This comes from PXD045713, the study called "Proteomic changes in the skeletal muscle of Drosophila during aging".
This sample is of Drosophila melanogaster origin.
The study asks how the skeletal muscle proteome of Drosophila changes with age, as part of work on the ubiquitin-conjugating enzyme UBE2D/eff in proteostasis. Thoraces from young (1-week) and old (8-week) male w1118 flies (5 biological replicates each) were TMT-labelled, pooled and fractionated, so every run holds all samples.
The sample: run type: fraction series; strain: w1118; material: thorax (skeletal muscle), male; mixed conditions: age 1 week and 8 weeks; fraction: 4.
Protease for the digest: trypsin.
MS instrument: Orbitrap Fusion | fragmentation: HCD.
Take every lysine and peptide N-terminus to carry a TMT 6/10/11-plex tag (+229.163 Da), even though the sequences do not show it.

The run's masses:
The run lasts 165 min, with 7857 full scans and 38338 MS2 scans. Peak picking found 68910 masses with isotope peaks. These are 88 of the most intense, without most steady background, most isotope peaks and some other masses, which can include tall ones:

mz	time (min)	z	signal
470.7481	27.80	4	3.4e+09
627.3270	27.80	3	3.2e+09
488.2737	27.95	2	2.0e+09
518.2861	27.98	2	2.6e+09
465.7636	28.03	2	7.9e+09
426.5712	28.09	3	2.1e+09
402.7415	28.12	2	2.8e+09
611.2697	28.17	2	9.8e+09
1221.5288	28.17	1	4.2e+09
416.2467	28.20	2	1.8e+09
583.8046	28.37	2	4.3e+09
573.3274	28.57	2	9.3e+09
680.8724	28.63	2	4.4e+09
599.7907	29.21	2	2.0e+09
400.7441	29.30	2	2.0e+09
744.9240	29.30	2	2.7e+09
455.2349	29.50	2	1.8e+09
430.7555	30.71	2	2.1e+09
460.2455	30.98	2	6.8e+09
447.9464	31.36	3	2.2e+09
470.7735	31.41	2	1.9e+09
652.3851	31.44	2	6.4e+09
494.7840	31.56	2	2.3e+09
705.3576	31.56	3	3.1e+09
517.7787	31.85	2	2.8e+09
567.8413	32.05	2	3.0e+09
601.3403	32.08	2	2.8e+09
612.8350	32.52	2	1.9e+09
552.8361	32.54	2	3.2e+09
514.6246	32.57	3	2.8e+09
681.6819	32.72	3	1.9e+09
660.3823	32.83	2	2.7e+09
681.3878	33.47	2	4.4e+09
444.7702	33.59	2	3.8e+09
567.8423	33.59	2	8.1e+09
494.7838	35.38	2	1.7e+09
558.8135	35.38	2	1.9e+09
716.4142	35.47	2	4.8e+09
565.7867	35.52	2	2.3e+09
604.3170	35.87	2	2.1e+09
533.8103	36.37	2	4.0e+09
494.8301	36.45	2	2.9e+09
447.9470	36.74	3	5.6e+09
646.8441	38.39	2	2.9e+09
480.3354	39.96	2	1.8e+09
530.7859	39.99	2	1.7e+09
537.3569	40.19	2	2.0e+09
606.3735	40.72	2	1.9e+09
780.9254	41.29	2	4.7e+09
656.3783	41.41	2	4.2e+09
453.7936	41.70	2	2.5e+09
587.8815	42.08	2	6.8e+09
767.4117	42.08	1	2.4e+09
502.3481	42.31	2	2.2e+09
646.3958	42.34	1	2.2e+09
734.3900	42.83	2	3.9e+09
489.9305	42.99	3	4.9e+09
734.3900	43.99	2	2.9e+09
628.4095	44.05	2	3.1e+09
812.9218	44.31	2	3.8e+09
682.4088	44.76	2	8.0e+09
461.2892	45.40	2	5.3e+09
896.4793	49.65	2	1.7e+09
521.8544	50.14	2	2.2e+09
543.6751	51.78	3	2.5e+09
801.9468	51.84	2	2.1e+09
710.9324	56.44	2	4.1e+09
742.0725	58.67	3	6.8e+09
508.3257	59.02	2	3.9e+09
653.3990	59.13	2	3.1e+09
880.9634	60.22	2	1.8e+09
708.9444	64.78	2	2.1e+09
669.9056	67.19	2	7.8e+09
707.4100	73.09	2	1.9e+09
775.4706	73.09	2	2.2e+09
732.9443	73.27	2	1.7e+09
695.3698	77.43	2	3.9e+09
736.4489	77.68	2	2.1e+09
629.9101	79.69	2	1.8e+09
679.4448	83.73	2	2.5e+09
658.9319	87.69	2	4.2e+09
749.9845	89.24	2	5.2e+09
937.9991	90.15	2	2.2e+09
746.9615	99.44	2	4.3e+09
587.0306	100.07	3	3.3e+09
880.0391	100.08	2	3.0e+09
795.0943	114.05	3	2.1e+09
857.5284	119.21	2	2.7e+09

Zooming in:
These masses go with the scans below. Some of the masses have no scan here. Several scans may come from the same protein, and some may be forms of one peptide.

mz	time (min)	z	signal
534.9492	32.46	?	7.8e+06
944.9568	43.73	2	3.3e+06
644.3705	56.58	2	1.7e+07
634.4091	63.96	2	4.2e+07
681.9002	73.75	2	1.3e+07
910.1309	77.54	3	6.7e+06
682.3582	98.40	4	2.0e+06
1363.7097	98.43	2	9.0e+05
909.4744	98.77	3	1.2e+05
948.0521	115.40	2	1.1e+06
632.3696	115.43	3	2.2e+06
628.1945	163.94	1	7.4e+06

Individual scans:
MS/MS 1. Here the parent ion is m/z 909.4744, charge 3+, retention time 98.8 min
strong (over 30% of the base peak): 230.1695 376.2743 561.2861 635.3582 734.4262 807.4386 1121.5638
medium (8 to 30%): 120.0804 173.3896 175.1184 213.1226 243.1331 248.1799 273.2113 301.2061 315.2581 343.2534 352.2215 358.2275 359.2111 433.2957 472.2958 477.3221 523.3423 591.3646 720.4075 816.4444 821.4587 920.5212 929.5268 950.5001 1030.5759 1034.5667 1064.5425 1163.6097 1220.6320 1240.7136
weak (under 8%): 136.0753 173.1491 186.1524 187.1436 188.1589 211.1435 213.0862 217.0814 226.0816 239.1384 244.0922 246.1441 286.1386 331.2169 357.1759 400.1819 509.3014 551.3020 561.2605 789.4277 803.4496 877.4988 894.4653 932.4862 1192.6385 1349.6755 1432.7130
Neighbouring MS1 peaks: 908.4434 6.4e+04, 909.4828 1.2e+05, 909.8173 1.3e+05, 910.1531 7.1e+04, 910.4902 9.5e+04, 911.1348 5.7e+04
What it could be:
1) ELYVSENGVETIENLSENTK - very high
Marked peaks: 136.0753 [immonium Y] | 217.0814 [int SE] | 226.0816 [int EN-H2O] | 230.1695 [cleaved tag] | 243.1331 [int IE] | 244.0922 [int EN] | 286.1386 [int GVE] | 331.2169 [a(1)] | 357.1759 [int IEN] | 359.2111 [b(1)] | 376.2743 [y(1)] | 400.1819 [int ENGV] | 472.2958 [b(2)] | 477.3221 [y(2)] | 591.3646 [y(3)] | 635.3582 [b(3)] | 720.4075 [y(4)] | 734.4262 [b(4)] | 789.4277 [y(5)-H2O] | 803.4496 [b(5)-H2O] | 807.4386 [y(5)] | 821.4587 [b(5)] | 920.5212 [y(6)] | 932.4862 [b(6)-H2O] | 950.5001 [b(6)] | 1034.5667 [y(7)] | 1064.5425 [b(7)] | 1121.5638 [b(8)] | 1163.6097 [y(8)] | 1192.6385 [a(9)] | 1220.6320 [b(9)] | 1349.6755 [b(10)] | 1432.7130 [b(11)-H2O]

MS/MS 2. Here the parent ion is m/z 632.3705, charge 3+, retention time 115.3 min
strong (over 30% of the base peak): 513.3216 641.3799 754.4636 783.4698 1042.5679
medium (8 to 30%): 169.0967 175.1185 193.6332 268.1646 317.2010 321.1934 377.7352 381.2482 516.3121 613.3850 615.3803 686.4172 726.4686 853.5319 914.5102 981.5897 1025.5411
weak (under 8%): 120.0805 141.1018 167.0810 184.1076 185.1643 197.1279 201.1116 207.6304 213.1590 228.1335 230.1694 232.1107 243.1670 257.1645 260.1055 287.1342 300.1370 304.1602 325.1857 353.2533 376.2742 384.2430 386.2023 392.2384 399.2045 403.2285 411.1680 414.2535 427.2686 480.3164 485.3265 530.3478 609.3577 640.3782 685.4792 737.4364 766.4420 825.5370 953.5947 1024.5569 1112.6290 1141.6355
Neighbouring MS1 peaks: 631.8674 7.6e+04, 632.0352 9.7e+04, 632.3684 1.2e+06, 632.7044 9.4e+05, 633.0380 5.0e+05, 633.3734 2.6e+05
What it could be:
1) SPVQLVQMPAVIVER - very high
Marked peaks: 141.1018 [int PA-CO] | 169.0967 [int PA] | 175.1185 [y(1)] | 185.1643 [int LV-CO] | 197.1279 [int PV] | 213.1590 [int LV] | 228.1335 [int VQ] | 230.1694 [cleaved tag] | 232.1107 [int QM-CO] | 260.1055 [int QM] | 268.1646 [int PAV] | 287.1342 [y(2)-NH3] | 300.1370 [int MPA] | 304.1602 [y(2)] | 317.2010 [b(1)] | 325.1857 [int PVQ] | 381.2482 [int PAVI] | 386.2023 [y(3)-NH3] | 392.2384 [y(7) 2+] | 399.2045 [int MPAV] | 403.2285 [y(3)] | 414.2535 [b(2)] | 480.3164 [int PAVIV] | 485.3265 [a(3)] | 513.3216 [b(3)] | 516.3121 [y(4)] | 609.3577 [int PAVIVE] | 613.3850 [a(4)] | 615.3803 [y(5)] | 641.3799 [b(4)] | 686.4172 [y(6)] | 726.4686 [a(5)] | 737.4364 [b(5)-NH3] | 754.4636 [b(5)] | 766.4420 [y(7)-NH3] | 783.4698 [y(7)] | 825.5370 [a(6)] | 853.5319 [b(6)] | 914.5102 [y(8)] | 953.5947 [a(7)] | 981.5897 [b(7)] | 1024.5569 [y(9)-H2O] | 1025.5411 [y(9)-NH3] | 1042.5679 [y(9)] | 1112.6290 [b(8)] | 1141.6355 [y(10)]

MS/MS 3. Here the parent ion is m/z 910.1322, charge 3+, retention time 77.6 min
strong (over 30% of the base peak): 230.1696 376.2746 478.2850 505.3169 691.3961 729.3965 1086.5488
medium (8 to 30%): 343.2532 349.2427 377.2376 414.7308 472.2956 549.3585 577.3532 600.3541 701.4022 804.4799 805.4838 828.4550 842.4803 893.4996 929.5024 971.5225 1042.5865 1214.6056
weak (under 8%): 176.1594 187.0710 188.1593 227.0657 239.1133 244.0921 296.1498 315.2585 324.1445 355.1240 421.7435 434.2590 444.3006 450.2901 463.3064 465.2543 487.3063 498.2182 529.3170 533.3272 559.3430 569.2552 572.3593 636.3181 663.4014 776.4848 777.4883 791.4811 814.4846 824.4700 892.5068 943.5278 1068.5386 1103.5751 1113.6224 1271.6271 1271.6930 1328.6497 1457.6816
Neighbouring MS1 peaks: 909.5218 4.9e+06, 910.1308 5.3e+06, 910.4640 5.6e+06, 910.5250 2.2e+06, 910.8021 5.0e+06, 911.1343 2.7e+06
What it could be:
1) LEGAELEDQGGEGTALTHWEK - very high
Marked peaks: 187.0710 [int EG] | 230.1696 [cleaved tag] | 239.1133 [int TH] | 244.0921 [int DQ] | 296.1498 [int HW-CO] | 315.2585 [a(1)] | 324.1445 [int HW] | 343.2532 [b(1)] | 376.2746 [y(1)] | 414.7308 [y(4) 2+] | 444.3006 [a(2)] | 465.2543 [y(5) 2+] | 472.2956 [b(2)] | 487.3063 [y(2)-H2O] | 505.3169 [y(2)] | 529.3170 [b(3)] | 572.3593 [a(4)] | 600.3541 [b(4)] | 691.3961 [y(3)] | 701.4022 [a(5)] | 729.3965 [b(5)] | 814.4846 [a(6)] | 824.4700 [b(6)-H2O] | 828.4550 [y(4)] | 842.4803 [b(6)] | 929.5024 [y(5)] | 943.5278 [a(7)] | 971.5225 [b(7)] | 1042.5865 [y(6)] | 1068.5386 [b(8)-H2O] | 1086.5488 [b(8)] | 1113.6224 [y(7)] | 1214.6056 [b(9)] | 1271.6271 [b(10)] | 1271.6930 [y(9)] | 1328.6497 [b(11)] | 1457.6816 [b(12)]

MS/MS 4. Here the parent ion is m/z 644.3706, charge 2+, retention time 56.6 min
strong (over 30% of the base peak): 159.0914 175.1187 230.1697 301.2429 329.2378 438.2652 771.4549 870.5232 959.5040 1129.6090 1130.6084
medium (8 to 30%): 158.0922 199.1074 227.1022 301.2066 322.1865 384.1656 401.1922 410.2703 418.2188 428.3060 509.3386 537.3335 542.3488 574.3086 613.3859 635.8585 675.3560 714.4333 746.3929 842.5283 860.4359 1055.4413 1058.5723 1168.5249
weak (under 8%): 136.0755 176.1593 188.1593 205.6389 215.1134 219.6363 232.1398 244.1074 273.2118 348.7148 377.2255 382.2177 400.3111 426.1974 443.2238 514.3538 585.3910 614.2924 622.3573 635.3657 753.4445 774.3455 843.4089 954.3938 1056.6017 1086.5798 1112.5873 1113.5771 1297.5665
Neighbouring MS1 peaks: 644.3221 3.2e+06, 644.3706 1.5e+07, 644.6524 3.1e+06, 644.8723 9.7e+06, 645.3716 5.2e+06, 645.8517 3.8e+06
What it could be:
1) VVNATGVWGR - very high
Marked peaks: 158.0922 [y(1)-NH3] | 159.0914 [immonium W] | 175.1187 [y(1)] | 215.1134 [y(2)-NH3] | 230.1697 [cleaved tag] | 232.1398 [y(2)] | 244.1074 [int WG] | 301.2429 [a(1)] | 329.2378 [b(1)] | 400.3111 [a(2)] | 401.1922 [y(3)-NH3] | 418.2188 [y(3)] | 428.3060 [b(2)] | 514.3538 [a(3)] | 542.3488 [b(3)] | 574.3086 [y(5)] | 585.3910 [a(4)] | 613.3859 [b(4)] | 635.3657 [prec-H2O 2+] | 635.8585 [prec-NH3 2+] | 675.3560 [y(6)] | 714.4333 [b(5)] | 746.3929 [y(7)] | 753.4445 [b(6)-H2O] | 771.4549 [b(6)] | 842.5283 [a(7)] | 843.4089 [y(8)-NH3] | 860.4359 [y(8)] | 870.5232 [b(7)] | 959.5040 [y(9)] | 1056.6017 [b(8)]

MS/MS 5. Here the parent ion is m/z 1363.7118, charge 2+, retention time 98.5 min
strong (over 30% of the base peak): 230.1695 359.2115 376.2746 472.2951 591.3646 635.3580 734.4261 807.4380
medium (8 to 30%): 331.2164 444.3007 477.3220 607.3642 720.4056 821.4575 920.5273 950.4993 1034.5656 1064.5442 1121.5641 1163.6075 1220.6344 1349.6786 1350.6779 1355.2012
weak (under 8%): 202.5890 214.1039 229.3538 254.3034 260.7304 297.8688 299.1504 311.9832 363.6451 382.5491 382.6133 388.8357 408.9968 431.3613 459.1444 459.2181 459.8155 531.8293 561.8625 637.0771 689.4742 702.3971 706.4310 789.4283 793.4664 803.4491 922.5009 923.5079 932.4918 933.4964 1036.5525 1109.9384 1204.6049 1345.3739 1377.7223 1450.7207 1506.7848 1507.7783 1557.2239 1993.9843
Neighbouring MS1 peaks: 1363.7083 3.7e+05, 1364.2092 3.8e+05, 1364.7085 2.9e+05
Same neutral mass as scan 1, at another charge and at about the same time. Recurring here: that scan's y(1), y(2), y(3), y(4), y(5), y(6), y(7) and y(8).
What it could be:
1) ELYVSENGVETIENLSENTK - very high
Marked peaks: 230.1695 [cleaved tag] | 331.2164 [a(1)] | 359.2115 [b(1)] | 376.2746 [y(1)] | 444.3007 [a(2)] | 472.2951 [b(2)] | 477.3220 [y(2)] | 591.3646 [y(3)] | 607.3642 [a(3)] | 635.3580 [b(3)] | 702.3971 [y(4)-H2O] | 706.4310 [a(4)] | 720.4056 [y(4)] | 734.4261 [b(4)] | 789.4283 [y(5)-H2O] | 793.4664 [a(5)] | 803.4491 [b(5)-H2O] | 807.4380 [y(5)] | 821.4575 [b(5)] | 920.5273 [y(6)] | 922.5009 [a(6)] | 923.5079 [a(6) iso1] | 932.4918 [b(6)-H2O] | 950.4993 [b(6)] | 1034.5656 [y(7)] | 1036.5525 [a(7)] | 1064.5442 [b(7)] | 1121.5641 [b(8)] | 1163.6075 [y(8)] | 1220.6344 [b(9)] | 1349.6786 [b(10)] | 1350.6779 [b(10) iso1] | 1355.2012 [prec-NH3 2+] | 1450.7207 [b(11)] | 1506.7848 [y(11)] | 1507.7783 [y(11) iso1]

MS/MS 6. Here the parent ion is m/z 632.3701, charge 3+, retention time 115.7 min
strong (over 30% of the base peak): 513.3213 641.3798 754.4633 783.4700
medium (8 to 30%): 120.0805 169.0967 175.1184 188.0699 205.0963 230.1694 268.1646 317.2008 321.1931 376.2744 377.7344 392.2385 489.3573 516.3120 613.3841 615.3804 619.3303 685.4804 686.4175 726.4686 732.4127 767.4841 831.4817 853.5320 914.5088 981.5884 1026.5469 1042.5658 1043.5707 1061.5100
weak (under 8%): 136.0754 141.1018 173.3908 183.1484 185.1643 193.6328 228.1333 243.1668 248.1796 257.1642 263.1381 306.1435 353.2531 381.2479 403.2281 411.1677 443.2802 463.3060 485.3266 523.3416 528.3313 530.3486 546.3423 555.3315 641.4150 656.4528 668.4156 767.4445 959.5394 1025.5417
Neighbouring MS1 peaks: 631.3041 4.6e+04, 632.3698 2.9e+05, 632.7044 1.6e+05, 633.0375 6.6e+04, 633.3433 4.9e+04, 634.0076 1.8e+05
The same precursor as scan 2 and at about the same time. The peaks in common include scan 2's y(3), y(4), y(5), y(6), y(7), y(7) 2+, y(8) and y(9).
What it could be:
1) SPVQLVQMPAVIVER - very high
Marked peaks: 141.1018 [int PA-CO] | 169.0967 [int PA] | 175.1184 [y(1)] | 228.1333 [int VQ] | 230.1694 [cleaved tag] | 268.1646 [int PAV] | 317.2008 [b(1)] | 381.2479 [int PAVI] | 392.2385 [y(7) 2+] | 403.2281 [y(3)] | 485.3266 [a(3)] | 513.3213 [b(3)] | 516.3120 [y(4)] | 613.3841 [a(4)] | 615.3804 [y(5)] | 641.3798 [b(4)] | 686.4175 [y(6)] | 726.4686 [a(5)] | 754.4633 [b(5)] | 783.4700 [y(7)] | 853.5320 [b(6)] | 914.5088 [y(8)] | 981.5884 [b(7)] | 1025.5417 [y(9)-NH3] | 1042.5658 [y(9)] | 1043.5707 [y(9) iso1]

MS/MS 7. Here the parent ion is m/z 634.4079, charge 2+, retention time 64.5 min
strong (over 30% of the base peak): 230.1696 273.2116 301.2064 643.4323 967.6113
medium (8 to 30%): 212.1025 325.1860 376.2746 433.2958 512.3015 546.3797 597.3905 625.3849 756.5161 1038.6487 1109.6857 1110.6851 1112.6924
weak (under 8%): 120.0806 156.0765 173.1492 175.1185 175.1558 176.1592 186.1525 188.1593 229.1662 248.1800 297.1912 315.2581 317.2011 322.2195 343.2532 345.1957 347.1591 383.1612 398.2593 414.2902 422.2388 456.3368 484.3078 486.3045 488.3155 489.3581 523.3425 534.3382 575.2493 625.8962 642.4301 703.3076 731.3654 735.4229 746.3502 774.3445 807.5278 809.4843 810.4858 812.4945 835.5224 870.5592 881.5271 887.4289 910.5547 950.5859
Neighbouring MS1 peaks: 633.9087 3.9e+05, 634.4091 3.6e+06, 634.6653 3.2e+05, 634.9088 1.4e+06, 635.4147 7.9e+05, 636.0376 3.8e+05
What it could be:
1) APNLPLGK - very high
Marked peaks: 212.1025 [int PN] | 230.1696 [cleaved tag] | 273.2116 [a(1)] | 301.2064 [b(1)] | 322.2195 [y(4) 2+] | 325.1860 [int PNL] | 376.2746 [y(1)] | 398.2593 [b(2)] | 422.2388 [int PNLP] | 433.2958 [y(2)] | 484.3078 [y(7) 2+] | 512.3015 [b(3)] | 546.3797 [y(3)] | 597.3905 [a(4)] | 625.3849 [b(4)] | 625.8962 [prec-NH3 2+] | 643.4323 [y(4)] | 756.5161 [y(5)] | 807.5278 [a(6)] | 835.5224 [b(6)] | 870.5592 [y(6)] | 950.5859 [y(7)-NH3] | 967.6113 [y(7)]

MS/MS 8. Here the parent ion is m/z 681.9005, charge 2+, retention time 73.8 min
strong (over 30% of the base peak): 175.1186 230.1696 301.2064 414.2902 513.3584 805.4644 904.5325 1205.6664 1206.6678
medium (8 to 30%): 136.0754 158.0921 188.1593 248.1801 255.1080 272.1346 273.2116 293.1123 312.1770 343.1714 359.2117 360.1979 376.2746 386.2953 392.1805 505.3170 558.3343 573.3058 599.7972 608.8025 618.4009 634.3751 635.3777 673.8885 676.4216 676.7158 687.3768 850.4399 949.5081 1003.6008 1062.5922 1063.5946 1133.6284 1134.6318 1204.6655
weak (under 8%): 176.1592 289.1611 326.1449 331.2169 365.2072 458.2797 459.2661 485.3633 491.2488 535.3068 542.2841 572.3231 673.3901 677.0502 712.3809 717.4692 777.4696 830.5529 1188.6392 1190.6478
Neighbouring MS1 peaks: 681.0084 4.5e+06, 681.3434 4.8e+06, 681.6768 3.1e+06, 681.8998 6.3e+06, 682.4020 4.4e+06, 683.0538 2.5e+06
What it could be:
1) ALVYEVVANR - very high
Marked peaks: 136.0754 [immonium Y] | 158.0921 [y(1)-NH3] | 175.1186 [y(1)] | 230.1696 [cleaved tag] | 272.1346 [y(2)-NH3] | 273.2116 [a(1)] | 289.1611 [y(2)] | 293.1123 [int YE] | 301.2064 [b(1)] | 343.1714 [y(3)-NH3] | 360.1979 [y(3)] | 386.2953 [a(2)] | 392.1805 [int VYE] | 414.2902 [b(2)] | 459.2661 [y(4)] | 485.3633 [a(3)] | 491.2488 [int VYEV] | 513.3584 [b(3)] | 558.3343 [y(5)] | 673.3901 [prec-NH3 2+] | 673.8885 [prec-NH3 2+ iso1] | 676.4216 [b(4)] | 687.3768 [y(6)] | 777.4696 [a(5)] | 805.4644 [b(5)] | 850.4399 [y(7)] | 904.5325 [b(6)] | 949.5081 [y(8)] | 1003.6008 [b(7)] | 1062.5922 [y(9)] | 1063.5946 [y(9) iso1]

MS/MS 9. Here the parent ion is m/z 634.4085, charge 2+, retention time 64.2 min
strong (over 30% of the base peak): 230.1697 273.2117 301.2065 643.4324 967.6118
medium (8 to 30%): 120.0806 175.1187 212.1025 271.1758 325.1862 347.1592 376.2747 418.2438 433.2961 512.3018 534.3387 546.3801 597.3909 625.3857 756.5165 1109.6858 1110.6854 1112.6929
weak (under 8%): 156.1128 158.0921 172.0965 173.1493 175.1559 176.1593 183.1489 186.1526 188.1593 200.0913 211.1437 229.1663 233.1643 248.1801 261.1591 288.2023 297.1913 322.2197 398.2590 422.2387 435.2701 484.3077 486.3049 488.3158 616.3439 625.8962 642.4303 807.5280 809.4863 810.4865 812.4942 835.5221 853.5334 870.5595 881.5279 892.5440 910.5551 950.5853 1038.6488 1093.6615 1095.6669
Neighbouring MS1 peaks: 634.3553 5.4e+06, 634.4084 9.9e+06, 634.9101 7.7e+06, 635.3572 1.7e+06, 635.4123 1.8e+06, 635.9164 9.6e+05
The same precursor as scan 7 and at about the same time. The peaks in common include scan 7's y(2), y(3), y(4), y(4) 2+, y(5), y(6), y(7) and y(7) 2+.
What it could be:
1) APNLPLGK - very high
Marked peaks: 183.1489 [int LP-CO] | 211.1437 [int LP] | 212.1025 [int PN] | 230.1697 [cleaved tag] | 273.2117 [a(1)] | 301.2065 [b(1)] | 322.2197 [y(4) 2+] | 325.1862 [int PNL] | 376.2747 [y(1)] | 398.2590 [b(2)] | 422.2387 [int PNLP] | 433.2961 [y(2)] | 484.3077 [y(7) 2+] | 512.3018 [b(3)] | 546.3801 [y(3)] | 597.3909 [a(4)] | 625.3857 [b(4)] | 625.8962 [prec-NH3 2+] | 643.4324 [y(4)] | 756.5165 [y(5)] | 807.5280 [a(6)] | 835.5221 [b(6)] | 853.5334 [y(6)-NH3] | 870.5595 [y(6)] | 892.5440 [b(7)] | 950.5853 [y(7)-NH3] | 967.6118 [y(7)]

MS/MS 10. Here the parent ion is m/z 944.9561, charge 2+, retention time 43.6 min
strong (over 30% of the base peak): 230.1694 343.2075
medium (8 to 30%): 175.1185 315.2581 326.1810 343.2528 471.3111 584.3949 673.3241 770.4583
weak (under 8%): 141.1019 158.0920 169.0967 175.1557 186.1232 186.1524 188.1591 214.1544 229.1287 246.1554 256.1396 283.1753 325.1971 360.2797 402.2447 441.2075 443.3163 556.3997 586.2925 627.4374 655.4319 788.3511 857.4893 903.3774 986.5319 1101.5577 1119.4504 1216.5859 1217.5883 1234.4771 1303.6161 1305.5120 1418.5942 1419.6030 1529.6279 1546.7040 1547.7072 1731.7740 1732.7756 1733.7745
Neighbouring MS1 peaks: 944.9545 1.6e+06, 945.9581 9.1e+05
What it could be:
1) IQLADSEDDSAGDPAR - very high
Marked peaks: 141.1019 [int PA-CO] | 158.0920 [y(1)-NH3] | 169.0967 [int PA] | 175.1185 [y(1)] | 229.1287 [y(2)-NH3] | 230.1694 [cleaved tag] | 246.1554 [y(2)] | 315.2581 [a(1)] | 325.1971 [y(3)-H2O] | 326.1810 [y(3)-NH3] | 343.2075 [y(3)] | 343.2528 [b(1)] | 441.2075 [y(4)-NH3] | 443.3163 [a(2)] | 471.3111 [b(2)] | 556.3997 [a(3)] | 584.3949 [b(3)] | 586.2925 [y(6)] | 627.4374 [a(4)] | 655.4319 [b(4)] | 673.3241 [y(7)] | 770.4583 [b(5)] | 788.3511 [y(8)] | 857.4893 [b(6)] | 903.3774 [y(9)] | 986.5319 [b(7)] | 1101.5577 [b(8)] | 1119.4504 [y(11)] | 1216.5859 [b(9)] | 1217.5883 [b(9) iso1] | 1234.4771 [y(12)] | 1303.6161 [b(10)] | 1305.5120 [y(13)] | 1418.5942 [y(14)] | 1419.6030 [y(14) iso1] | 1529.6279 [y(15)-NH3] | 1546.7040 [b(13)] | 1547.7072 [b(13) iso1]

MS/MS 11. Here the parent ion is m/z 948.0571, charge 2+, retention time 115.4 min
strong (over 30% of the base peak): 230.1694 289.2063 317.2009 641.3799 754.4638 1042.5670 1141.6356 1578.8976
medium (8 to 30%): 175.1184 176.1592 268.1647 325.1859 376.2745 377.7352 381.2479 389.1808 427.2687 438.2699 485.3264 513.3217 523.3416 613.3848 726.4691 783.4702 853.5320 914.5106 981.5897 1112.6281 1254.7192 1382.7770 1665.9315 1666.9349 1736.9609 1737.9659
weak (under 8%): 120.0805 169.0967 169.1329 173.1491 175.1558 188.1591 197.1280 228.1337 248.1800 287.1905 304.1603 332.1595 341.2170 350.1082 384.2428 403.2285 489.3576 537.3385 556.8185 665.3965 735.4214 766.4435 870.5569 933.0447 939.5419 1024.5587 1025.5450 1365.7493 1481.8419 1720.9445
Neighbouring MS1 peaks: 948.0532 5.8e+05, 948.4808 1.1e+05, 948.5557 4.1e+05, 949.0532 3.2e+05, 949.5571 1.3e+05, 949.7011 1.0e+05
Same neutral mass as scan 2, at another charge and at about the same time. Shared peaks include that scan's b(8), y(1), y(2), y(3), y(7), y(8), y(9) and y(10).
What it could be:
1) SPVQLVQMPAVIVER - high
Marked peaks: 169.0967 [int PA] | 169.1329 [int PV-CO] | 175.1184 [y(1)] | 197.1280 [int PV] | 228.1337 [int VQ] | 230.1694 [cleaved tag] | 268.1647 [int PAV] | 289.2063 [a(1)] | 304.1603 [y(2)] | 317.2009 [b(1)] | 325.1859 [int PVQ] | 341.2170 [int VQL] | 381.2479 [int PAVI] | 403.2285 [y(3)] | 438.2699 [int PVQL] | 485.3264 [a(3)] | 513.3217 [b(3)] | 537.3385 [int PVQLV] | 613.3848 [a(4)] | 641.3799 [b(4)] | 665.3965 [int PVQLVQ] | 726.4691 [a(5)] | 754.4638 [b(5)] | 766.4435 [y(7)-NH3] | 783.4702 [y(7)] | 853.5320 [b(6)] | 914.5106 [y(8)] | 939.5419 [prec-NH3 2+] | 981.5897 [b(7)] | 1024.5587 [y(9)-H2O] | 1025.5450 [y(9)-NH3] | 1042.5670 [y(9)] | 1112.6281 [b(8)] | 1141.6356 [y(10)] | 1254.7192 [y(11)] | 1365.7493 [y(12)-NH3] | 1382.7770 [y(12)] | 1481.8419 [y(13)] | 1578.8976 [y(14)]

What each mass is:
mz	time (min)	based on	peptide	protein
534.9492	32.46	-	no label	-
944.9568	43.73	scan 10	IQLADSEDDSAGDPAR	Invadolysin
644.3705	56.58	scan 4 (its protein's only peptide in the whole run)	VVNATGVWGR	Sardh (rests on one peptide)
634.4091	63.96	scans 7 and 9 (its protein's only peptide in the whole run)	APNLPLGK	eIF3m (rests on one peptide)
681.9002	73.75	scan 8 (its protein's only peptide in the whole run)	ALVYEVVANR	MIP16835p1 (Q9VKD9) (rests on one peptide)
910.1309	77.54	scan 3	LEGAELEDQGGEGTALTHWEK	Invadolysin
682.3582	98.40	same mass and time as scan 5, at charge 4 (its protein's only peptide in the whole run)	ELYVSENGVETIENLSENTK	sds22 (rests on one peptide)
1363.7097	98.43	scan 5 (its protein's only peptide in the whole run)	ELYVSENGVETIENLSENTK	sds22 (rests on one peptide)
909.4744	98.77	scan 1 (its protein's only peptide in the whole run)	ELYVSENGVETIENLSENTK	sds22 (rests on one peptide)
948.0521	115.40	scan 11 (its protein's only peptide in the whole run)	SPVQLVQMPAVIVER	Pi4KIIalpha (rests on one peptide)
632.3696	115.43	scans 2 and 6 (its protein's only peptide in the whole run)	SPVQLVQMPAVIVER	Pi4KIIalpha (rests on one peptide)
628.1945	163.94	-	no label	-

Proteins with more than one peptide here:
- Scans 3 and 10: 2 peptides of Leishmanolysin-like peptidase (Invadolysin, Q9VH19). These scans cover residues 51-66 and 347-367 of its 683 residues.